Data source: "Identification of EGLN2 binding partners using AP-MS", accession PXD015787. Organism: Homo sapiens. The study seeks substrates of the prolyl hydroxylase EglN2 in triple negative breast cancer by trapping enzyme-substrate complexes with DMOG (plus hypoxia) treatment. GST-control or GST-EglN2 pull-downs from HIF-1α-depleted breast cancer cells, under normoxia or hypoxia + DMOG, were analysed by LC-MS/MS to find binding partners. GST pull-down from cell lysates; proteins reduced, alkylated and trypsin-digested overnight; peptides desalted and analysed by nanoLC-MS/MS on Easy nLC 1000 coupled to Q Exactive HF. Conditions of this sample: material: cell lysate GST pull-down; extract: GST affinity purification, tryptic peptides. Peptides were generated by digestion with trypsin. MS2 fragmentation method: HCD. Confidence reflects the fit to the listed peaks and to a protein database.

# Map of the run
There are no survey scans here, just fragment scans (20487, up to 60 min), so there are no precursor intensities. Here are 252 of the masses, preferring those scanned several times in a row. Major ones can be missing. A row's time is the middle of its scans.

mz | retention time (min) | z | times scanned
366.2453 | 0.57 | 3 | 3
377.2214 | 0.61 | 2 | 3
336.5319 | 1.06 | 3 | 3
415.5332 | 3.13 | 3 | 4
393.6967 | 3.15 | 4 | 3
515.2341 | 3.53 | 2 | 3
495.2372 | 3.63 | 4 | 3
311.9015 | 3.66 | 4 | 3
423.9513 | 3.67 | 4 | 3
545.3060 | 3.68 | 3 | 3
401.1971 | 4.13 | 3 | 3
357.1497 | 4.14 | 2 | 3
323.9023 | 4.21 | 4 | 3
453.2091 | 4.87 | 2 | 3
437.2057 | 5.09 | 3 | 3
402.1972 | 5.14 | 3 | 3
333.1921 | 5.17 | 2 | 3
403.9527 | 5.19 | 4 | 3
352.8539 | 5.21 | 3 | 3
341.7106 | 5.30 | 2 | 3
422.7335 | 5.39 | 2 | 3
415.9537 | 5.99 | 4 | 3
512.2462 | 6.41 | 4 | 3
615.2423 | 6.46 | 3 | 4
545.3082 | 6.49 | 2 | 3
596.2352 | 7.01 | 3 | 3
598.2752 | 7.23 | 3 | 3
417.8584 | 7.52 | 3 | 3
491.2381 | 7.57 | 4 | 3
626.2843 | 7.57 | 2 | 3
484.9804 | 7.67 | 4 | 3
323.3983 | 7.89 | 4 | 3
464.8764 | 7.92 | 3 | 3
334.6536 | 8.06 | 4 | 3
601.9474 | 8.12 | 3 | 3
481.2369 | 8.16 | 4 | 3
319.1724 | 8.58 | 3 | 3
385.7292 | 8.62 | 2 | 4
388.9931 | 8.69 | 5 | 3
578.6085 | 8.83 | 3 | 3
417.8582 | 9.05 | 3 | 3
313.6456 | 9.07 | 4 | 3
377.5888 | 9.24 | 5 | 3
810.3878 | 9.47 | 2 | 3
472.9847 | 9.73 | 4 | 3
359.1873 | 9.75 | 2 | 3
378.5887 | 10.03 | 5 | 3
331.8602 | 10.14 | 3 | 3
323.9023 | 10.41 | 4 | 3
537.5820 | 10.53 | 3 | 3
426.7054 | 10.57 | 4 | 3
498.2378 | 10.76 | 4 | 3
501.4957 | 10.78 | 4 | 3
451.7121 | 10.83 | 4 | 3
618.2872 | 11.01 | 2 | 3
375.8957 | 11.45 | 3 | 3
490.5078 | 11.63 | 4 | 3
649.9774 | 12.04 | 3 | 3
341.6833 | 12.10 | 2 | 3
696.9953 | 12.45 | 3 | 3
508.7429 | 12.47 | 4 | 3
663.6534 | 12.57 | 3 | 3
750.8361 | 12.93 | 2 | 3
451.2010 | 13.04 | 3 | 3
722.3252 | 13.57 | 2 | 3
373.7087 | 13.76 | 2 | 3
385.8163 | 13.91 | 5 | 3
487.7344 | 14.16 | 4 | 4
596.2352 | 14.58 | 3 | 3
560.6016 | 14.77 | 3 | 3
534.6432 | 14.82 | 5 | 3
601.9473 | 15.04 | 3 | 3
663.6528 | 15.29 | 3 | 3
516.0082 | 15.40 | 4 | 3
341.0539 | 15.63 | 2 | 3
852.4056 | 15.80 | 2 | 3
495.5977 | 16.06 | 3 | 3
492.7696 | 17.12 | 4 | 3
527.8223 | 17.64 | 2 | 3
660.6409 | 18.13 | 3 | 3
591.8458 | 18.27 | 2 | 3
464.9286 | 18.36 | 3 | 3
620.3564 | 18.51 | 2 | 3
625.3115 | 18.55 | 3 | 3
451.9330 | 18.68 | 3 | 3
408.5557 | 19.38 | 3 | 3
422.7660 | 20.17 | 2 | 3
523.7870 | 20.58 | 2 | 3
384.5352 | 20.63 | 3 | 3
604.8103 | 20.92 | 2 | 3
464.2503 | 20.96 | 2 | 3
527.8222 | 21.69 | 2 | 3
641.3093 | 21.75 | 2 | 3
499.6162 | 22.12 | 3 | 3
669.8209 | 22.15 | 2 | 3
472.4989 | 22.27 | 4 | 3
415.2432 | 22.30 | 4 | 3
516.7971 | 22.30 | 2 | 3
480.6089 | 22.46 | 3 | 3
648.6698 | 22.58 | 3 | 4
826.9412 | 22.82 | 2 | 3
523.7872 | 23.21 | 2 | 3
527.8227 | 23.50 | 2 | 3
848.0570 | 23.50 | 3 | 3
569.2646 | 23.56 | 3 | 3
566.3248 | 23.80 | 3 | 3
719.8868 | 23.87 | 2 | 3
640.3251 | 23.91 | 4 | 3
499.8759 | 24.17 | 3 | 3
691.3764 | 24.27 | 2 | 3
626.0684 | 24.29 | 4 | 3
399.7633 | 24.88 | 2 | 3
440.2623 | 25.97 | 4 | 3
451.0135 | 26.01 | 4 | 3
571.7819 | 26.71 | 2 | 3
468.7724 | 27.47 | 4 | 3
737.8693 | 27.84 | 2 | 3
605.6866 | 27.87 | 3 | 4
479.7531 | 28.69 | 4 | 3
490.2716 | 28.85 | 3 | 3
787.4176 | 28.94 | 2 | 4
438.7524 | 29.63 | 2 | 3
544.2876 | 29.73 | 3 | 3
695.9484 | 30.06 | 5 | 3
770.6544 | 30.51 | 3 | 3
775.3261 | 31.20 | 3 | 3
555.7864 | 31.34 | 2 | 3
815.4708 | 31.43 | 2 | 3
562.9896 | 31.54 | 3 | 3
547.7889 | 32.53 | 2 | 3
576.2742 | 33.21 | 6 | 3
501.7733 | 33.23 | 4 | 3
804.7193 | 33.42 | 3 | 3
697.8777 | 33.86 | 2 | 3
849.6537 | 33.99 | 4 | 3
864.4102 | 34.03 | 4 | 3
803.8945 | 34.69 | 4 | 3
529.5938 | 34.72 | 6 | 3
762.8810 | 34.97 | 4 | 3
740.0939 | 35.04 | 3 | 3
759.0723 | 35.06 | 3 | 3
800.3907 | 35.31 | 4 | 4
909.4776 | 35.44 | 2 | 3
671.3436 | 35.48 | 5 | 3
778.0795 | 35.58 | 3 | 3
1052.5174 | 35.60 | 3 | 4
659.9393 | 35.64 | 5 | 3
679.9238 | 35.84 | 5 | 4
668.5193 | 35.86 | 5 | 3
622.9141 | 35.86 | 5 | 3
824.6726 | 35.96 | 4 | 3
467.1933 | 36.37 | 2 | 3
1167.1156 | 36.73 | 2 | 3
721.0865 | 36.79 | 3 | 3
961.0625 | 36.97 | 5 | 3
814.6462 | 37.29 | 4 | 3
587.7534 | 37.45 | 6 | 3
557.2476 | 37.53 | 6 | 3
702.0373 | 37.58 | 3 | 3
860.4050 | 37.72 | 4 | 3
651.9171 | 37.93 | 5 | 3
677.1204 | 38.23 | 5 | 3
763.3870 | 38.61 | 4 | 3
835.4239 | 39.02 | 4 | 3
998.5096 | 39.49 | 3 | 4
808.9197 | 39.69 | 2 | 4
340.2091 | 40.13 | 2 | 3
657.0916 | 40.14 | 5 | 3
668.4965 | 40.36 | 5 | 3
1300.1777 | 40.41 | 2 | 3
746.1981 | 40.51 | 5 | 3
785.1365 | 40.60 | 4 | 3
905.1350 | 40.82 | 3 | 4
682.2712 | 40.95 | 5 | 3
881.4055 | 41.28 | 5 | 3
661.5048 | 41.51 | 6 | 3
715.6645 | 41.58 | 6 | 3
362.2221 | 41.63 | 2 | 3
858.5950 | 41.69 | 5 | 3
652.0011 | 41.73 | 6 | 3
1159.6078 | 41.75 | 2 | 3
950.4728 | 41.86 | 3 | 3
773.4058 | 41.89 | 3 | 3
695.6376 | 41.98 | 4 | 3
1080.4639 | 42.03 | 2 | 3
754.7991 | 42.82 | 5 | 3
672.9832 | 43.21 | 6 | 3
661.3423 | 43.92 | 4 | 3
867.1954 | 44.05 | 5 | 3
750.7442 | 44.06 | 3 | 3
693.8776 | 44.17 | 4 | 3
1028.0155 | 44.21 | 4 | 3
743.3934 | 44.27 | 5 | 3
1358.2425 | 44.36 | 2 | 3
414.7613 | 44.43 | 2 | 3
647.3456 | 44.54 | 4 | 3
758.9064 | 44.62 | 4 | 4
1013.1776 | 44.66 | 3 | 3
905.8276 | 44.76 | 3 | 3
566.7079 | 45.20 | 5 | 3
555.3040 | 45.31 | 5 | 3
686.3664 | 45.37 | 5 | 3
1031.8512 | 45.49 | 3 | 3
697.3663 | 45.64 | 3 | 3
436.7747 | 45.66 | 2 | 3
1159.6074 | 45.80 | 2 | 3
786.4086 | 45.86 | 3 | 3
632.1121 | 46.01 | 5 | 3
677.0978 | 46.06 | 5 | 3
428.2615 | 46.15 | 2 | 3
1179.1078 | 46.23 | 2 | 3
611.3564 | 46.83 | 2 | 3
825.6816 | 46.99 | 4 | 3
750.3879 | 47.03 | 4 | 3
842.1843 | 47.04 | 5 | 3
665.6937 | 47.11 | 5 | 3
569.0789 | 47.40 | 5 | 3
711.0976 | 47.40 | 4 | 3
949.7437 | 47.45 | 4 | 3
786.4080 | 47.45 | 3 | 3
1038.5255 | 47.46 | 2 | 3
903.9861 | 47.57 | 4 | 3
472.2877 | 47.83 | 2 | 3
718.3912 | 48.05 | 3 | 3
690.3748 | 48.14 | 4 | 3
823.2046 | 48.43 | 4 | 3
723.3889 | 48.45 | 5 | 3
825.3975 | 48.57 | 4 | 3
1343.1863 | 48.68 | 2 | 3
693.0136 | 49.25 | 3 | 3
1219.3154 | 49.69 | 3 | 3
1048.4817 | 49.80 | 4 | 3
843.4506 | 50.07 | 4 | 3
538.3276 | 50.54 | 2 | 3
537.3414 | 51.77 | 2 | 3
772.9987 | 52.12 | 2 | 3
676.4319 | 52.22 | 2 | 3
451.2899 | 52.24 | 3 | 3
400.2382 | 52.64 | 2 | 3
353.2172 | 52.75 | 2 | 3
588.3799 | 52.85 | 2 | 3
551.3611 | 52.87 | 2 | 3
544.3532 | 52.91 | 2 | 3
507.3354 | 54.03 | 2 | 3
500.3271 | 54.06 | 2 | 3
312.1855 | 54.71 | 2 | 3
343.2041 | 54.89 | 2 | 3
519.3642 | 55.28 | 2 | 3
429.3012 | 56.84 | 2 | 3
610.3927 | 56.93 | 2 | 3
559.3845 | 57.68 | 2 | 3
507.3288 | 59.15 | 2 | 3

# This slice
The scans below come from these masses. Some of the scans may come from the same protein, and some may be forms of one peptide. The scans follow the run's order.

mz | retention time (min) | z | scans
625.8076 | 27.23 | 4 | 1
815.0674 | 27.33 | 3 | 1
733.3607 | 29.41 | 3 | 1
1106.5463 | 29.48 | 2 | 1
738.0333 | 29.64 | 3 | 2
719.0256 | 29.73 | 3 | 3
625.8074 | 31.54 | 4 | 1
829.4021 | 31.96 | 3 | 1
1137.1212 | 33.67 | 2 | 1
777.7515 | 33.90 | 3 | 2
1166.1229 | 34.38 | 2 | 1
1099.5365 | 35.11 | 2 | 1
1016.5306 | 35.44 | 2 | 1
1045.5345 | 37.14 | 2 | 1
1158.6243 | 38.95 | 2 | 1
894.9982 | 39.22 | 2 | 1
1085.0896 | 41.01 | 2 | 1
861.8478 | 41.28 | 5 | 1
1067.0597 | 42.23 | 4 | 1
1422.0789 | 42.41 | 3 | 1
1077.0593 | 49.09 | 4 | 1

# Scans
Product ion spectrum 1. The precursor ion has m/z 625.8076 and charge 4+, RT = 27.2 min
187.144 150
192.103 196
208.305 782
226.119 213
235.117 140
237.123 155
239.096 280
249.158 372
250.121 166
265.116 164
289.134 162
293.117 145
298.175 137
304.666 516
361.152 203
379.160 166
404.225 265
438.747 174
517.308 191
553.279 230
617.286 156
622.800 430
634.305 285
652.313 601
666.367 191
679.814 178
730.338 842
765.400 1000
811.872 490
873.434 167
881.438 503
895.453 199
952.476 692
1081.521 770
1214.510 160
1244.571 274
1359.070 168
Best hit: C(+57.02)KYISLIYTNYEAGK(+57.02)DDYVK (confidence 0.30); alternatively C(+57.02)KYISLIYTNYEAGKDD(+57.02)YVK (confidence 0.20); alternatively C(+57.02)KYISLIYTNYEAGKD(+57.02)DYVK (confidence 0.20); alternatively none of these (confidence 0.30)
Source protein: Glutathione S-transferase P (GSTP1, P09211), if the peptide is right
Fragment annotation for the first candidate:
  237.12 internal-YT-CO
  265.12 internal-YT
  289.13 b2
  361.15 internal-YTN-H2O
  379.16 internal-YTN
  622.80 y10++
  634.31 b5-H2O
  652.31 b5
  679.81 y11++
  730.34 y12++
  765.40 b6
  811.87 y13++
  881.44 y7
  952.48 y8
  1081.52 y9
  1244.57 y10

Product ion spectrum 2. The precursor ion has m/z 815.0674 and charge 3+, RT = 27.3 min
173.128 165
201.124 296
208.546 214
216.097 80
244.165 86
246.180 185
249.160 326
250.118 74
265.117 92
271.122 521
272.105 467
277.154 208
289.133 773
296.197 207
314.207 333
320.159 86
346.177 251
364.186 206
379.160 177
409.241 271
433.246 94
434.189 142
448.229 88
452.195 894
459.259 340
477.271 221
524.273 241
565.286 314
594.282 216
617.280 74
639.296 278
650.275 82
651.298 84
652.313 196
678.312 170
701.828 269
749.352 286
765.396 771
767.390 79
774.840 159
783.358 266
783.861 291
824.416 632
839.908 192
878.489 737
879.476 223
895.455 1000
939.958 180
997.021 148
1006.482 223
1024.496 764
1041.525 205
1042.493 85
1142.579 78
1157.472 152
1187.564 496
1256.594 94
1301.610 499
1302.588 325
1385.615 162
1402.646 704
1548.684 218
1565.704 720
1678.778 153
Best hit: C(+57.02)KYISLIYTNYEAGKDDYVK (confidence 0.99)
Source protein: Glutathione S-transferase P (GSTP1, P09211)
Fragment annotation:
  173.13 internal-IS-CO
  201.12 internal-IS
  216.10 internal-TN
  246.18 y2
  249.16 internal-YI-CO
  265.12 internal-YT
  271.12 b2-H2O
  272.11 b2-NH3
  277.15 internal-YI
  289.13 b2
  296.20 internal-ISL-H2O
  314.21 internal-ISL
  320.16 y5++
  346.18 internal-YIS-H2O
  364.19 internal-YIS
  379.16 internal-YTN
  409.24 y3
  434.19 b3-H2O
  448.23 y8++
  452.20 b3
  477.27 internal-YISL
  524.27 y4
  565.29 b4
  594.28 y10++
  639.30 y5
  651.30 y11++
  652.31 b5
  701.83 y12++
  765.40 b6
  767.39 y6
  774.84 y13-NH3++
  783.36 y13++
  783.86 y13++ isotope
  824.42 y7
  839.91 y14++
  878.49 b7
  895.46 y8
  939.96 y16++
  1006.48 y9-H2O
  1024.50 y9
  1041.53 b8
  1142.58 b9
  1187.56 y10
  1301.61 y11
  1385.62 y12-NH3
  1402.65 y12
  1548.68 y13-NH3
  1565.70 y13
  1678.78 y14

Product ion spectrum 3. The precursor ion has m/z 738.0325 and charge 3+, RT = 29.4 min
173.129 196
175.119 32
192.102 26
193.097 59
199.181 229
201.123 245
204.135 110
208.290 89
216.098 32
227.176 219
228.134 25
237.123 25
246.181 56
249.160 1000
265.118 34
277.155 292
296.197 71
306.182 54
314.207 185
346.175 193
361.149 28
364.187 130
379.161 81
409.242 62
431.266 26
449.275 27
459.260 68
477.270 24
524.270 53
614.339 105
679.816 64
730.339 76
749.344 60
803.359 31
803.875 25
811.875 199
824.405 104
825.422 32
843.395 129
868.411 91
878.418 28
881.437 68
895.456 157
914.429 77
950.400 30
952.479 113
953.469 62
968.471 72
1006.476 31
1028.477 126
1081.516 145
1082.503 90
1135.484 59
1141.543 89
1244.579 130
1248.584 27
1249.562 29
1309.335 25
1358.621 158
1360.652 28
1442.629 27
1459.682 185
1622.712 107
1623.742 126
Best hit: YISLIYTNYEAGK(+57.02)DDYVK (confidence 0.45); alternatively YISLIYTNYEAGKD(+57.02)DYVK (confidence 0.25); alternatively none of these (confidence 0.30)
Source protein: Glutathione S-transferase P (GSTP1, P09211), if the peptide is right
Fragment annotation for the first candidate:
  173.13 internal-IS-CO
  199.18 internal-LI-CO
  201.12 internal-IS
  216.10 internal-TN
  227.18 internal-LI
  237.12 internal-YT-CO
  246.18 y2
  249.16 a2
  265.12 internal-YT
  277.16 b2
  296.20 internal-ISL-H2O
  314.21 internal-ISL
  346.18 b3-H2O
  361.15 internal-YTN-H2O
  364.19 b3
  379.16 internal-YTN
  409.24 y3
  449.28 a4
  459.26 b4-H2O
  477.27 b4
  524.27 y4
  679.82 y11++
  730.34 y12++
  803.36 y13-NH3++
  811.88 y13++
  868.41 y14++
  881.44 y7
  952.48 y8
  968.47 y16++
  1081.52 y9
  1244.58 y10
  1358.62 y11
  1459.68 y12

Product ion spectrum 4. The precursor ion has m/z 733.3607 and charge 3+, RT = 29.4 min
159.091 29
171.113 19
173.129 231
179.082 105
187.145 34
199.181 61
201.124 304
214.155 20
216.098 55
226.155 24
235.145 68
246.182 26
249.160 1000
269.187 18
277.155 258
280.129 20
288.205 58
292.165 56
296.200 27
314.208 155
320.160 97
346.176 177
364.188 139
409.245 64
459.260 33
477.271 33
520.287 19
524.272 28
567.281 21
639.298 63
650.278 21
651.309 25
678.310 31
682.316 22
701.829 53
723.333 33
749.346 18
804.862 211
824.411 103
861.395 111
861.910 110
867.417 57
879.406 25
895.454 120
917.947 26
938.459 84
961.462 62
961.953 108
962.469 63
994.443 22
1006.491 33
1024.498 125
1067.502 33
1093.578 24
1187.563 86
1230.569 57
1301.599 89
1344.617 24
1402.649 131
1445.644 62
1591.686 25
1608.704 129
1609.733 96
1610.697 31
Best hit: no peptide assigned

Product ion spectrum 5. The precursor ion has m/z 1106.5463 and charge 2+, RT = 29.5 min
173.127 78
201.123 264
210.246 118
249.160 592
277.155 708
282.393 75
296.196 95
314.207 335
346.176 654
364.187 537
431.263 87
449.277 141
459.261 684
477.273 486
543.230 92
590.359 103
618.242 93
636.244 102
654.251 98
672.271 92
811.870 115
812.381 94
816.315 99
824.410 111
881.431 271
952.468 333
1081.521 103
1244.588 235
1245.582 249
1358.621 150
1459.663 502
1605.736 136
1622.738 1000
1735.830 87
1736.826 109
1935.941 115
Best hit: YISLIYTNYEAGK(+57.02)DDYVK (confidence 0.35); alternatively YISLIYTNYEAGKDD(+57.02)YVK (confidence 0.20); alternatively YISLIYTNYEAGKD(+57.02)DYVK (confidence 0.20); alternatively none of these (confidence 0.25)
Source protein: Glutathione S-transferase P (GSTP1, P09211), if the peptide is right
Fragment annotation for the first candidate:
  173.13 internal-IS-CO
  201.12 internal-IS
  249.16 a2
  277.16 b2
  296.20 internal-ISL-H2O
  314.21 internal-ISL
  346.18 b3-H2O
  364.19 b3
  449.28 a4
  459.26 b4-H2O
  477.27 b4
  590.36 b5
  811.87 y13++
  824.41 y6
  881.43 y7
  952.47 y8
  1081.52 y9
  1244.59 y10
  1245.58 y10 isotope
  1358.62 y11
  1459.66 y12
  1605.74 y13-NH3
  1622.74 y13
  1735.83 y14
  1736.83 y14 isotope
  1935.94 y16

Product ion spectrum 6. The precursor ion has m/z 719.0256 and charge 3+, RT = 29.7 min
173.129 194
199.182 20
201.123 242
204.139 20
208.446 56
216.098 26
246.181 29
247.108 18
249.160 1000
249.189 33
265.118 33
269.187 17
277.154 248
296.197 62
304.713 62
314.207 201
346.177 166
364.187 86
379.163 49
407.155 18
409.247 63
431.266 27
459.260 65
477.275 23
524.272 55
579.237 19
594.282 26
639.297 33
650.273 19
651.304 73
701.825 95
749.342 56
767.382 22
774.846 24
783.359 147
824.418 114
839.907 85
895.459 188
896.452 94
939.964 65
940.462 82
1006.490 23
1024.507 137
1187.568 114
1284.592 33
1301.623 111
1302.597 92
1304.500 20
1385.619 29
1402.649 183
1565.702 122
Against scan 2, this peptide measures about 288.13 Da lighter. Recurring here: scan 2's y11, y11++, y12, y12++, y13, y13++, y14++ and y16++. Shifted by that mass: scan 2's b4 to 277.15 (b2 here), b5 to 364.19 (b3 here), b6 to 477.28 (b4 here).
Best hit: YISLIYTNYEAGKDDYVK (confidence 0.99)
Source protein: Glutathione S-transferase P (GSTP1, P09211)
Fragment annotation:
  173.13 internal-IS-CO
  201.12 internal-IS
  216.10 internal-TN
  246.18 y2
  247.11 internal-YT-H2O
  249.16 a2
  265.12 internal-YT
  277.15 b2
  296.20 internal-ISL-H2O
  314.21 internal-ISL
  346.18 b3-H2O
  364.19 b3
  379.16 internal-YTN
  407.16 internal-NYE
  409.25 y3
  459.26 b4-H2O
  477.28 b4
  524.27 y4
  594.28 y10++
  639.30 y5
  651.30 y11++
  701.83 y12++
  767.38 y6
  774.85 y13-NH3++
  783.36 y13++
  824.42 y7
  839.91 y14++
  895.46 y8
  896.45 y15++
  939.96 y16++
  940.46 y16++ isotope
  1006.49 y9-H2O
  1024.51 y9
  1187.57 y10
  1284.59 y11-NH3
  1301.62 y11
  1385.62 y12-NH3
  1402.65 y12
  1565.70 y13

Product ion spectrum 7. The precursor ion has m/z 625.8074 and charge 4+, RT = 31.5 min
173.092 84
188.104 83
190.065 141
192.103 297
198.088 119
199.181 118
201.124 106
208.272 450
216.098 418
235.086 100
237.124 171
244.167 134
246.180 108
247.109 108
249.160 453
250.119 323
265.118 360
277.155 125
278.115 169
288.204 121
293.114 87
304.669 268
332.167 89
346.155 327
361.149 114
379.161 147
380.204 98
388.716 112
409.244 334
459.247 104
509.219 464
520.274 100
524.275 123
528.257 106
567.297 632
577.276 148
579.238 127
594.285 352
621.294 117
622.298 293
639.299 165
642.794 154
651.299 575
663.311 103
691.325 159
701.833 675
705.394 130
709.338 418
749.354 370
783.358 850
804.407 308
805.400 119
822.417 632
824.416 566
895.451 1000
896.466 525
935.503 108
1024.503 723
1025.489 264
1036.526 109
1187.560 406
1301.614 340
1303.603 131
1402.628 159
Compared with scan 2, this peptide measures about 57.02 Da heavier. Shared peaks include that scan's y9, y10, y10++, y11, y11++, y12, y12++ and y13++. Shifted by that mass: that scan's b2 to 346.16, b3 to 509.22, b4 to 622.30, b5 to 709.34, b6 to 822.42.
Best hit: C(+57.02)K(+57.02)YISLIYTNYEAGKDDYVK (confidence 0.50); alternatively (+57.02)-C(+57.02)KYISLIYTNYEAGKDDYVK (confidence 0.25); alternatively none of these (confidence 0.25)
Source protein: Glutathione S-transferase P (GSTP1, P09211), if the peptide is right
Fragment annotation for the first candidate:
  188.10 internal-TN-CO
  198.09 internal-TN-H2O
  201.12 internal-IS
  216.10 internal-TN
  237.12 internal-YT-CO
  246.18 y2
  247.11 internal-YT-H2O
  249.16 internal-YI-CO
  250.12 internal-NY-CO
  265.12 internal-YT
  277.16 internal-YI
  278.12 internal-NY
  293.11 internal-YE
  346.16 b2
  361.15 internal-YTN-H2O
  379.16 internal-YTN
  409.24 y3
  459.25 b7-H2O++
  509.22 b3
  524.28 y4
  594.29 y10++
  621.29 parent-H2O++++
  622.30 b4
  639.30 y5
  642.79 y11-NH3++
  651.30 y11++
  691.33 b5-H2O
  701.83 y12++
  709.34 b5
  783.36 y13++
  804.41 b6-H2O
  805.40 b6-NH3
  822.42 b6
  824.42 y7
  895.45 y8
  935.50 b7
  1024.50 y9
  1187.56 y10
  1301.61 y11
  1402.63 y12

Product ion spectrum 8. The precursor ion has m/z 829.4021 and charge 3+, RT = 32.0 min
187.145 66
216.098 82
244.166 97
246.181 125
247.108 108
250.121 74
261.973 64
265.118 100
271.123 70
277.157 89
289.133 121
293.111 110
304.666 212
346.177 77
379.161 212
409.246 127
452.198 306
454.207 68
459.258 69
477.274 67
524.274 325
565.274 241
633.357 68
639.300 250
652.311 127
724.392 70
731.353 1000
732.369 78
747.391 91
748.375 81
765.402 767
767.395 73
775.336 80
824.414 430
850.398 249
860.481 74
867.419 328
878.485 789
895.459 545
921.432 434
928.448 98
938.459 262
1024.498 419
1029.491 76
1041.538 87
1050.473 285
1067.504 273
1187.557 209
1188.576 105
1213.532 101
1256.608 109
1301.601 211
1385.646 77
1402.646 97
Best hit: unidentified

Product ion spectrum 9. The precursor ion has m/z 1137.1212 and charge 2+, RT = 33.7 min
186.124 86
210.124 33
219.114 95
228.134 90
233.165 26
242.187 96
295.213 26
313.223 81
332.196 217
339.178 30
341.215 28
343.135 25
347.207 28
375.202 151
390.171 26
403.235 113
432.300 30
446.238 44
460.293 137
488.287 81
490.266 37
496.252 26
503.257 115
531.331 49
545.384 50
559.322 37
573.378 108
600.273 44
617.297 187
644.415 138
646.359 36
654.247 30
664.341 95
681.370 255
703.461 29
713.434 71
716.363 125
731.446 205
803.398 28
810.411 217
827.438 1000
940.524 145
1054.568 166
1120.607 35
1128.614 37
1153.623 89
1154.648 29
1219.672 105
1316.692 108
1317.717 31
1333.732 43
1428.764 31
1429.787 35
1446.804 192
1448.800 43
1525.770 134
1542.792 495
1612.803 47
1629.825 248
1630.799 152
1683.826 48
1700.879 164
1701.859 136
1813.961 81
Best hit: LKAFLASPEYVNLPINGNGKQ (confidence 0.99)
Source protein: Glutathione S-transferase P (GSTP1, P09211)
Fragment annotation:
  186.12 internal-GK
  219.11 internal-AF
  228.13 internal-NL
  242.19 b2
  295.21 b3-H2O
  313.22 b3
  332.20 y3
  343.14 internal-NGNG
  347.21 internal-KAF
  403.24 internal-AFLA
  432.30 a4
  446.24 y4
  460.29 b4
  490.27 internal-YVNL
  496.25 internal-PINGN
  503.26 y5
  545.38 a5
  573.38 b5
  600.27 y6-NH3
  617.30 y6
  644.42 b6
  713.43 b7-H2O
  716.36 internal-PEYVNL
  731.45 b7
  810.41 y8-NH3
  827.44 y8
  940.52 y9
  1054.57 y10
  1120.61 b10
  1128.61 parent-NH3++
  1153.62 y11
  1219.67 b11
  1316.69 y12
  1333.73 b12
  1429.79 b13-NH3
  1446.80 b13
  1525.77 y14-NH3
  1542.79 y14
  1612.80 y15-NH3
  1629.83 y15
  1683.83 y16-NH3
  1700.88 y16
  1813.96 y17

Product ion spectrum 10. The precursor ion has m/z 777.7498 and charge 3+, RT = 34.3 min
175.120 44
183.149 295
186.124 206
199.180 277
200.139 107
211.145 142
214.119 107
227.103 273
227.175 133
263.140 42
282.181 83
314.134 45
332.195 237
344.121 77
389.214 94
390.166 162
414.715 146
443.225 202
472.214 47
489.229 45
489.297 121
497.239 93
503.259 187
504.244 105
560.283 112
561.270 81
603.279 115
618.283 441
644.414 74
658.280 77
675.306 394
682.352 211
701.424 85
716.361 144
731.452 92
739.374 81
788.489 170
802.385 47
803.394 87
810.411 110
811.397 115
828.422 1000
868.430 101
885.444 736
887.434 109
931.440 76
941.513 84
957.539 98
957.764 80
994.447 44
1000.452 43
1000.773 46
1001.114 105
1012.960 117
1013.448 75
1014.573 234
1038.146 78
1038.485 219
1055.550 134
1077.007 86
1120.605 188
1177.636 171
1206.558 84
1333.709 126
Best hit: LKAFLASPEYVNLPINGNGK(+58.01)Q (confidence 0.25); alternatively none of these (confidence 0.75)
Source protein: Glutathione S-transferase P (GSTP1, P09211), if the peptide is right
Fragment annotation:
  314.13 internal-SPE
  332.20 internal-AFL
  390.17 internal-PEY
  443.23 y8++
  504.24 y4
  561.27 y5
  603.28 internal-PEYVN
  644.41 b6
  658.28 y6-NH3
  675.31 y6
  716.36 internal-PEYVNL
  731.45 b7
  885.44 y8
  957.54 b9
  1120.61 b10
  1333.71 b12

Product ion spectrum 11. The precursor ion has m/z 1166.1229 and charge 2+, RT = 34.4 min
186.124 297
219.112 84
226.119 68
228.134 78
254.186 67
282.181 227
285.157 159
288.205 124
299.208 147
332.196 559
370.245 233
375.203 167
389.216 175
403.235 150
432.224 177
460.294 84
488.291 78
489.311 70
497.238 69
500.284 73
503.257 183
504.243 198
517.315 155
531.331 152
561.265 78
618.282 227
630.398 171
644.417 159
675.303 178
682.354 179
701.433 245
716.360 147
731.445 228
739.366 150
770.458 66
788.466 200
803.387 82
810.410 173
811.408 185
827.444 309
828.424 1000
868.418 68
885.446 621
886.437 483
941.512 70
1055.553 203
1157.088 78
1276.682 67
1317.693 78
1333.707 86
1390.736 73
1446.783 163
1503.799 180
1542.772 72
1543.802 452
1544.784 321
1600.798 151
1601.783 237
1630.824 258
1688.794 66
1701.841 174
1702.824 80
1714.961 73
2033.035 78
Best hit: LKAFLASPEYVNLPINGNGK(+58.01)Q (confidence 0.35); alternatively none of these (confidence 0.65)
Source protein: Glutathione S-transferase P (GSTP1, P09211), if the peptide is right
Fragment annotation:
  460.29 b4
  504.24 y4
  561.27 y5
  644.42 b6
  675.30 y6
  731.45 b7
  868.42 y8-NH3
  885.45 y8
  1333.71 b12
  1446.78 b13
  1600.80 y14

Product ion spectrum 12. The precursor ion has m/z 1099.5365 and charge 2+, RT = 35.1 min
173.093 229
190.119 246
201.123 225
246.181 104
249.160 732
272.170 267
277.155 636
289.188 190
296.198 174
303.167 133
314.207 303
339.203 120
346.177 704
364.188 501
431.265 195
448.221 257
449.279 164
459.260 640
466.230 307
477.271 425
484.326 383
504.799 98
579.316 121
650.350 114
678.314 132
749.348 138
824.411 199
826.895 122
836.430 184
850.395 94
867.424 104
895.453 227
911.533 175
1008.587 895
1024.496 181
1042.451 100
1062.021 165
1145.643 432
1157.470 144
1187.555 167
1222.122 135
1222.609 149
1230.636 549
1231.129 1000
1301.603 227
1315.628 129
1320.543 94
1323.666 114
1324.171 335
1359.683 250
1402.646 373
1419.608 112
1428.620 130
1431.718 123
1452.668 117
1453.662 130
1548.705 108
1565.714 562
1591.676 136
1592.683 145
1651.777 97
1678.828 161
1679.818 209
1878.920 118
Best hit: no peptide assigned

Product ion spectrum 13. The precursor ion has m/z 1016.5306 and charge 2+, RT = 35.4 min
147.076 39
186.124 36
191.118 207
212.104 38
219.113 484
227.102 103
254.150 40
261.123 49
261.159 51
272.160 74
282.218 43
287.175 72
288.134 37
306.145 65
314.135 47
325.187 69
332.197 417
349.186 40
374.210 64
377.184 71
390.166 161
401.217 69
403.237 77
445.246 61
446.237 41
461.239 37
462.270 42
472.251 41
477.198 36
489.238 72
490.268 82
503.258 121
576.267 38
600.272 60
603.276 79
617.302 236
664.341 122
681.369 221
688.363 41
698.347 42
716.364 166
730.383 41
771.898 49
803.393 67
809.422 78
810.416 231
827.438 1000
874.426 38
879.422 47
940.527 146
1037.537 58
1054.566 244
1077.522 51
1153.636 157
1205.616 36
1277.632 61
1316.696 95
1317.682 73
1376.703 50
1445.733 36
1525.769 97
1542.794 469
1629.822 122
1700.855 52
Compared with scan 9, the neutral mass is about 241.18 Da lighter. Shared peaks include that scan's y6, y8, y9, y10, y11, y12, y14 and y15. Moved by the same mass: that scan's b4 to 219.11 (b2 here), b5 to 332.20 (b3 here), b6 to 403.24 (b4 here), b7 to 490.27 (b5 here), b10 to 879.42 (b8 here).
Best hit: AFLASPEYVNLPINGNGKQ (confidence 0.99)
Source protein: Glutathione S-transferase P (GSTP1, P09211)
Fragment annotation:
  147.08 y1
  186.12 internal-GK
  191.12 a2
  219.11 b2
  227.10 internal-PE
  254.15 internal-LAS-H2O
  261.16 internal-FL
  272.16 internal-LAS
  314.14 internal-SPE
  325.19 internal-NLP
  332.20 b3
  377.18 internal-YVN
  390.17 internal-PEY
  403.24 b4
  446.24 y4
  462.27 a5
  472.25 b5-H2O
  477.20 internal-SPEY
  489.24 internal-PEYV
  490.27 b5
  503.26 y5
  600.27 y6-NH3
  603.28 internal-PEYVN
  617.30 y6
  688.36 a7
  698.35 b7-H2O
  716.36 b7
  730.38 y7
  771.90 y14++
  810.42 y8-NH3
  827.44 y8
  879.42 b8
  940.53 y9
  1037.54 y10-NH3
  1054.57 y10
  1153.64 y11
  1205.62 b11
  1316.70 y12
  1445.73 y13
  1525.77 y14-NH3
  1542.79 y14
  1629.82 y15
  1700.86 b16

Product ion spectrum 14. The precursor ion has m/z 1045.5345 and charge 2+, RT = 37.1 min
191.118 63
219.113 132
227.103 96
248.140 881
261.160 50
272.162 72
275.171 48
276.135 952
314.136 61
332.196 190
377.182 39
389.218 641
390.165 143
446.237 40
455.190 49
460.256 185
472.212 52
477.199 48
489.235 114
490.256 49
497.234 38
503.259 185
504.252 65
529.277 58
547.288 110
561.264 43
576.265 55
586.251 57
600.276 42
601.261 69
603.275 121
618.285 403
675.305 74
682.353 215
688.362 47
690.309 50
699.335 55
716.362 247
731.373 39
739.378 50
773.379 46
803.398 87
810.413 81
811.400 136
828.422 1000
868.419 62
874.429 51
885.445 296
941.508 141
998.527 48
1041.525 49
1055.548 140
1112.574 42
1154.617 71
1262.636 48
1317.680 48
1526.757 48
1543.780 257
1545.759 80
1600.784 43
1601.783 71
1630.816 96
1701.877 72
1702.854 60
Best hit: not identified

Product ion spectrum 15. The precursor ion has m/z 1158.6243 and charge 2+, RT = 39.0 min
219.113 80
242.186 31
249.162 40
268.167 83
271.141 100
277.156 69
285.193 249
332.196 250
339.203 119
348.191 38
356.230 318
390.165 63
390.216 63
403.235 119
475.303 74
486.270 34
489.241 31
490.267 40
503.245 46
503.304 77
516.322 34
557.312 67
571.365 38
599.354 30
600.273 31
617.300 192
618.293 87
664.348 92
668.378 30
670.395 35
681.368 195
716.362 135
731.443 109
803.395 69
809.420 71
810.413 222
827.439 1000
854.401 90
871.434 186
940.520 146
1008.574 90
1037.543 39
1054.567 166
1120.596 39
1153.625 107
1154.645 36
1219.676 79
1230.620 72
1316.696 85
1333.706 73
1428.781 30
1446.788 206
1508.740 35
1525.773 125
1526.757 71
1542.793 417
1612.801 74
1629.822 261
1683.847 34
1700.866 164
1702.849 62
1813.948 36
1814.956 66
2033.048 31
Relative to scan 9, the neutral mass is about 43.01 Da heavier. Shared peaks include that scan's y9, y10, y11, y12, y14, y15, y16 and y17. Shifted by that mass: that scan's b2 to 285.19, b3 to 356.23, b4 to 503.30.
Best hit: LK(+43.01)AFLASPEYVNLPINGNGKQ (confidence 0.90)
Source protein: Glutathione S-transferase P (GSTP1, P09211)
Fragment annotation:
  219.11 internal-AF
  268.17 b2-NH3
  285.19 b2
  332.20 y3
  339.20 b3-NH3
  356.23 b3
  390.17 internal-PEY
  390.22 internal-K(+43.01)AF
  403.24 internal-AFLA
  475.30 a4
  486.27 b4-NH3
  490.27 internal-YVNL
  503.30 b4
  599.35 b5-NH3
  600.27 y6-NH3
  617.30 y6
  670.40 b6-NH3
  716.36 internal-PEYVNL
  810.41 y8-NH3
  827.44 y8
  940.52 y9
  1037.54 y10-NH3
  1054.57 y10
  1153.63 y11
  1316.70 y12
  1525.77 y14-NH3
  1542.79 y14
  1612.80 y15-NH3
  1629.82 y15
  1683.85 y16-NH3
  1700.87 y16
  1813.95 y17
  1814.96 y17 isotope

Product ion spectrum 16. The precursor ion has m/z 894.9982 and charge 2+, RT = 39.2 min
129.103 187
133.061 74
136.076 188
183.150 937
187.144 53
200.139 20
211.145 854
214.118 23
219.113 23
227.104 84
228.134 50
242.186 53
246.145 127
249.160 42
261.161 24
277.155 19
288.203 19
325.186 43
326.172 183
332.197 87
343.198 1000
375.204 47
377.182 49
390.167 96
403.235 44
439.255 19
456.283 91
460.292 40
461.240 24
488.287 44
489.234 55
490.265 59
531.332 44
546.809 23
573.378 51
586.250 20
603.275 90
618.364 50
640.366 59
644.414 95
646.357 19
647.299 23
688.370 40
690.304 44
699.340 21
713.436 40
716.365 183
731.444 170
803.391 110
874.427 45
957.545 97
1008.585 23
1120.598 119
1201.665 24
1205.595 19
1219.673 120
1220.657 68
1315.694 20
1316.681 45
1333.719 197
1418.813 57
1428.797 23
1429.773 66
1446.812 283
Compared with scan 9, this peptide measures about 484.25 Da lighter. Recurring here: scan 9's b4, b5, b6, b7, b10, b11, b12 and b13. Shifted by that mass: scan 9's y8 to 343.20 (y3 here), y9 to 456.28 (y4 here).
Best hit: LKAFLASPEYVNLPIN (confidence 0.99)
Source protein: Glutathione S-transferase P (GSTP1, P09211)
Fragment annotation:
  133.06 y1
  136.08 Y immonium
  183.15 internal-LP-CO
  200.14 internal-KA
  211.15 internal-LP
  214.12 internal-VN
  219.11 internal-AF
  227.10 internal-PE
  228.13 y2-H2O
  242.19 b2
  246.15 y2
  261.16 internal-FL
  325.19 y3-H2O
  326.17 y3-NH3
  332.20 internal-AFL
  343.20 y3
  377.18 internal-YVN
  390.17 internal-PEY
  403.24 internal-AFLA
  439.26 y4-NH3
  456.28 y4
  460.29 b4
  489.23 internal-PEYV
  490.27 internal-YVNL
  573.38 b5
  603.28 internal-PEYVN
  644.41 b6
  713.44 b7-H2O
  716.37 internal-PEYVNL
  731.44 b7
  957.55 b9
  1120.60 b10
  1201.67 b11-H2O
  1219.67 b11
  1315.69 b12-H2O
  1316.68 b12-NH3
  1333.72 b12
  1418.81 a13
  1428.80 b13-H2O
  1429.77 b13-NH3
  1446.81 b13

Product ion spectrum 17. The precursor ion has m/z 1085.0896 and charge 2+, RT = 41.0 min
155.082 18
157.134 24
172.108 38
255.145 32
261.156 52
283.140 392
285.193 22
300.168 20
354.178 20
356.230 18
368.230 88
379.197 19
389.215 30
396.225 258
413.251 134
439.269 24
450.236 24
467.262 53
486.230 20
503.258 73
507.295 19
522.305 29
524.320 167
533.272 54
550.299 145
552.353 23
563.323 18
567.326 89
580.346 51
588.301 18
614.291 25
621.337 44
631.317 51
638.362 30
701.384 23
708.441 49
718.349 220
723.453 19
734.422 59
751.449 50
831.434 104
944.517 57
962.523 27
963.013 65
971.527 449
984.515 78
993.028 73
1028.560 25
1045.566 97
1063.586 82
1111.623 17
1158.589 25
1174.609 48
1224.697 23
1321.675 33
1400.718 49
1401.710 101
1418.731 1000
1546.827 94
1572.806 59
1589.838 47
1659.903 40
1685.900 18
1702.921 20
Best hit: ALPGQLK(+43.01)PFETLLSQNQGGK (confidence 0.90)
Source protein: Glutathione S-transferase P (GSTP1, P09211)
Fragment annotation:
  155.08 internal-PG
  157.13 a2
  261.16 y3
  283.14 internal-PGQ
  285.19 internal-LK(+43.01)
  389.22 y4
  396.23 internal-LPGQ
  413.25 internal-QLK(+43.01)
  439.27 a5
  450.24 b5-NH3
  467.26 b5
  486.23 y5-NH3
  503.26 y5
  552.35 a6
  563.32 b6-NH3
  567.33 internal-PGQLK(+43.01)
  580.35 b6
  588.30 internal-PFETL
  614.29 y6-NH3
  631.32 y6
  701.38 internal-PFETLL
  718.35 y7
  723.45 a7
  734.42 b7-NH3
  751.45 b7
  831.43 y8
  944.52 y9
  984.52 y18-NH3++
  993.03 y18++
  1045.57 y10
  1174.61 y11
  1321.68 y12
  1400.72 y13-H2O
  1401.71 y13-NH3
  1418.73 y13
  1572.81 y14-NH3
  1589.84 y14
  1685.90 y15-NH3
  1702.92 y15

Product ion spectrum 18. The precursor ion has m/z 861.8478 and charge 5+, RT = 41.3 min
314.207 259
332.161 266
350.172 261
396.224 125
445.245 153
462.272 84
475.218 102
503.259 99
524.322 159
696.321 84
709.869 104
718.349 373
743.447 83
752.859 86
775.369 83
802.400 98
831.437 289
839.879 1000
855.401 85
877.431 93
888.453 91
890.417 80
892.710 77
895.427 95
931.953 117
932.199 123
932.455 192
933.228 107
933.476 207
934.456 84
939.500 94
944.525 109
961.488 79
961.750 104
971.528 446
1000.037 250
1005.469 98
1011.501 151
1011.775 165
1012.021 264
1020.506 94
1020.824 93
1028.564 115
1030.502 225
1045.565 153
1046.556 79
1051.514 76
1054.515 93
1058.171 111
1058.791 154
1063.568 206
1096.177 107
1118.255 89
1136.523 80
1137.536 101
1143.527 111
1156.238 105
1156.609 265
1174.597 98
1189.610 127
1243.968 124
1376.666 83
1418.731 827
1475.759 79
Best hit: (+43.01)-YISLIYTNYEAGKDDYVKALPGQLKPFETLLSQNQGGK (confidence 0.25); alternatively none of these (confidence 0.75)
Source protein: Glutathione S-transferase P (GSTP1, P09211), if the peptide is right
Fragment annotation:
  314.21 internal-ISL
  396.22 internal-LPGQ
  462.27 internal-YVKA
  475.22 internal-PFET
  503.26 y5
  524.32 internal-PGQLK
  709.87 y13++
  718.35 y7
  831.44 y8
  895.43 b15++
  944.53 y9
  971.53 y18++
  1045.57 y10
  1156.61 y11-H2O
  1174.60 b9
  1418.73 y13

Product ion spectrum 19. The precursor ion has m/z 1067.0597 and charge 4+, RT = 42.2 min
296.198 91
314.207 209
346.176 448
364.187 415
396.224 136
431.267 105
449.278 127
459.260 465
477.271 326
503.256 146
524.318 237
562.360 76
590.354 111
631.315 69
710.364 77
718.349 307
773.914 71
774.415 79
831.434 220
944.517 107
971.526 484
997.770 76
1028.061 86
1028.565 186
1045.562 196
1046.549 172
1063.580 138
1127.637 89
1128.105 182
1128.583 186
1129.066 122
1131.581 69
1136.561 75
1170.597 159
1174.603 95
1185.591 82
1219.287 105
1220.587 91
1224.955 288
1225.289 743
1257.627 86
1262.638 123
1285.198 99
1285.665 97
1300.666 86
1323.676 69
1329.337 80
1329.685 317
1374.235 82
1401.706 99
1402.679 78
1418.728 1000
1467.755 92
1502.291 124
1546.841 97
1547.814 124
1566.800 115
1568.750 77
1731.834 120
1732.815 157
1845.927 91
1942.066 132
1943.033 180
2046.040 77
Best hit: YISLIYTNYEAGKDDYVKALPGQLKPFETLLSQNQGGK as its M+3 isotope (confidence 0.98)
Source protein: Glutathione S-transferase P (GSTP1, P09211)
Fragment annotation:
  296.20 internal-ISL-H2O
  314.21 internal-ISL
  346.18 b3-H2O
  364.19 b3
  396.22 internal-LPGQ
  449.28 a4
  459.26 b4-H2O
  477.27 b4
  503.26 y5
  524.32 internal-PGQLK
  562.36 a5
  590.35 b5
  631.32 y6
  718.35 y7
  773.91 y14++
  774.42 y14++ isotope
  831.43 y8
  944.52 y9
  971.53 y18++
  1028.06 y19++
  1028.57 y19++ isotope
  1045.56 y10
  1063.58 y20++
  1127.64 y21++
  1131.58 b9
  1170.60 y32+++
  1174.60 y11
  1224.96 y33+++
  1225.29 y33+++ isotope
  1262.64 y34+++
  1329.34 y36+++
  1401.71 y13-NH3
  1418.73 y13
  1546.84 y14
  1942.07 y18

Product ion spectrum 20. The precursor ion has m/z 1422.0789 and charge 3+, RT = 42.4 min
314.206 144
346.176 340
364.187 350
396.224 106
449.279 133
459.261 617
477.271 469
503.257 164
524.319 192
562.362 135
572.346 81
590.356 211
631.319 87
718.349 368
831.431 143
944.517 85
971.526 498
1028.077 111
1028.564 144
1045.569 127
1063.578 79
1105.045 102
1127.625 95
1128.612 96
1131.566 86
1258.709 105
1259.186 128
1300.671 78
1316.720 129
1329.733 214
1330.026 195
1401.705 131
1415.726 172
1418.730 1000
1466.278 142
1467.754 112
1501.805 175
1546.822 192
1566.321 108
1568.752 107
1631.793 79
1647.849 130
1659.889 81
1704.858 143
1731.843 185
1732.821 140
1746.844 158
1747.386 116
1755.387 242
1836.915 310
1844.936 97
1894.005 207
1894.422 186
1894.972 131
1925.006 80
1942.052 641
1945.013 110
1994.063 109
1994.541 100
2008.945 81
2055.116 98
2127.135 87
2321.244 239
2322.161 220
Best hit: YISLIYTNYEAGKDDYVKALPGQLKPFETLLSQNQGGK as its M+2 isotope (confidence 0.99)
Source protein: Glutathione S-transferase P (GSTP1, P09211)
Fragment annotation:
  314.21 internal-ISL
  346.18 b3-H2O
  364.19 b3
  396.22 internal-LPGQ
  449.28 a4
  459.26 b4-H2O
  477.27 b4
  503.26 y5
  524.32 internal-PGQLK
  562.36 a5
  572.35 b5-H2O
  590.36 b5
  631.32 y6
  718.35 y7
  831.43 y8
  944.52 y9
  971.53 y18++
  1028.08 y19++
  1045.57 y10
  1063.58 y20++
  1127.63 y21++
  1131.57 b9
  1258.71 y23++
  1401.71 y13-NH3
  1415.73 parent-NH3+++
  1418.73 y13
  1466.28 y27++
  1501.81 y28++
  1546.82 y14
  1566.32 y29++
  1631.79 b14
  1647.85 y30++
  1659.89 y15
  1704.86 y31++
  1746.84 b15
  1755.39 y32++
  1836.92 y33++
  1925.01 y18-NH3
  1942.05 y18
  2008.95 b17
  2055.12 y19

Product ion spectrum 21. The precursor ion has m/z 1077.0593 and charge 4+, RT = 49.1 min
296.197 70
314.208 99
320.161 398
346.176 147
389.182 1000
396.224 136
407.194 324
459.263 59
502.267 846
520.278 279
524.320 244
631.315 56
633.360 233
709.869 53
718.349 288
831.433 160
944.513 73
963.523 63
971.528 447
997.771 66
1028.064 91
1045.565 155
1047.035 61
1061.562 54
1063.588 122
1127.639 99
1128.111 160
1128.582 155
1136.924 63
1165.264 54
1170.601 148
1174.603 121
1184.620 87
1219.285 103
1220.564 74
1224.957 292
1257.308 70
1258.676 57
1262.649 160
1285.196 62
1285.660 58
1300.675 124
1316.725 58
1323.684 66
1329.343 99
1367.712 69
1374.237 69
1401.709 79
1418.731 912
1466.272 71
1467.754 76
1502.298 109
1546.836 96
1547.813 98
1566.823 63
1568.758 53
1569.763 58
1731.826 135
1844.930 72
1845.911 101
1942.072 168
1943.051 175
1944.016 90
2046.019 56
Relative to scan 17, the neutral mass is about 2136.04 Da heavier. The peaks in common include that scan's y6, y7, y8, y9, y10, y11 and y13.
Best hit: (+43.01)-YISLIYTNYEAGKDDYVKALPGQLKPFETLLSQNQGGK (confidence 0.90)
Source protein: Glutathione S-transferase P (GSTP1, P09211)
Fragment annotation:
  296.20 internal-ISL-H2O
  314.21 internal-ISL
  320.16 b2
  389.18 b3-H2O
  396.22 internal-LPGQ
  407.19 b3
  502.27 b4-H2O
  520.28 b4
  524.32 internal-PGQLK
  631.32 y6
  633.36 b5
  709.87 y13++
  718.35 y7
  831.43 y8
  944.51 y9
  971.53 y18++
  1028.06 y19++
  1045.57 y10
  1063.59 y20++
  1127.64 y21++
  1136.92 y31+++
  1170.60 y32+++
  1174.60 y11
  1224.96 y33+++
  1262.65 y34+++
  1329.34 y36+++
  1401.71 y13-NH3
  1418.73 y13
  1466.27 y27++
  1546.84 y14
  1942.07 y18

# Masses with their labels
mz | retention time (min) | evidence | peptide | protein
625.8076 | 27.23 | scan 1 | C(+57.02)KYISLIYTNYEAGK(+57.02)DDYVK (only a guess) | GSTP1, if the peptide is right
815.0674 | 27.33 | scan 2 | C(+57.02)KYISLIYTNYEAGKDDYVK | GSTP1
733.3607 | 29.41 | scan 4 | unassigned | -
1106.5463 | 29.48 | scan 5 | YISLIYTNYEAGK(+57.02)DDYVK (only a guess) | GSTP1, if the peptide is right
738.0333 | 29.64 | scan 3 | YISLIYTNYEAGK(+57.02)DDYVK (only a guess) | GSTP1, if the peptide is right
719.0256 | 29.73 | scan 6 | YISLIYTNYEAGKDDYVK | GSTP1
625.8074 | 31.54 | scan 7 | C(+57.02)K(+57.02)YISLIYTNYEAGKDDYVK (uncertain) | GSTP1, if the peptide is right
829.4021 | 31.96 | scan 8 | unassigned | -
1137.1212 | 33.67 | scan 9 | LKAFLASPEYVNLPINGNGKQ | GSTP1
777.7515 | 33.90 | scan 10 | LKAFLASPEYVNLPINGNGK(+58.01)Q (only a guess) | GSTP1, if the peptide is right
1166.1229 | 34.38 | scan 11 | LKAFLASPEYVNLPINGNGK(+58.01)Q (only a guess) | GSTP1, if the peptide is right
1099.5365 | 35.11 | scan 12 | unassigned | -
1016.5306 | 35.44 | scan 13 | AFLASPEYVNLPINGNGKQ | GSTP1
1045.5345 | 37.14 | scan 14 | unassigned | -
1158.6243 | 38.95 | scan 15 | LK(+43.01)AFLASPEYVNLPINGNGKQ | GSTP1
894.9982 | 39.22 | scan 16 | LKAFLASPEYVNLPIN | GSTP1
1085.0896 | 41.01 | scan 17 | ALPGQLK(+43.01)PFETLLSQNQGGK | GSTP1
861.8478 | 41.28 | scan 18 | (+43.01)-YISLIYTNYEAGKDDYVKALPGQLKPFETLLSQNQGGK (only a guess) | GSTP1, if the peptide is right
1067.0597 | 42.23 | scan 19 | YISLIYTNYEAGKDDYVKALPGQLKPFETLLSQNQGGK as its M+3 isotope | GSTP1
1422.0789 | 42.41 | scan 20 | YISLIYTNYEAGKDDYVKALPGQLKPFETLLSQNQGGK as its M+2 isotope | GSTP1
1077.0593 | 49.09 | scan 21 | (+43.01)-YISLIYTNYEAGKDDYVKALPGQLKPFETLLSQNQGGK | GSTP1

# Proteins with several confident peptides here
- Scans 2, 6, 9, 13, 15, 16, 17, 19, 20 and 21: 7 peptides of Glutathione S-transferase P (GSTP1, P09211). These scans cover residues 102-141 and 190-210 of its 210 residues. Scans 1, 3, 5, 7, 10, 11 and 18 may belong here too.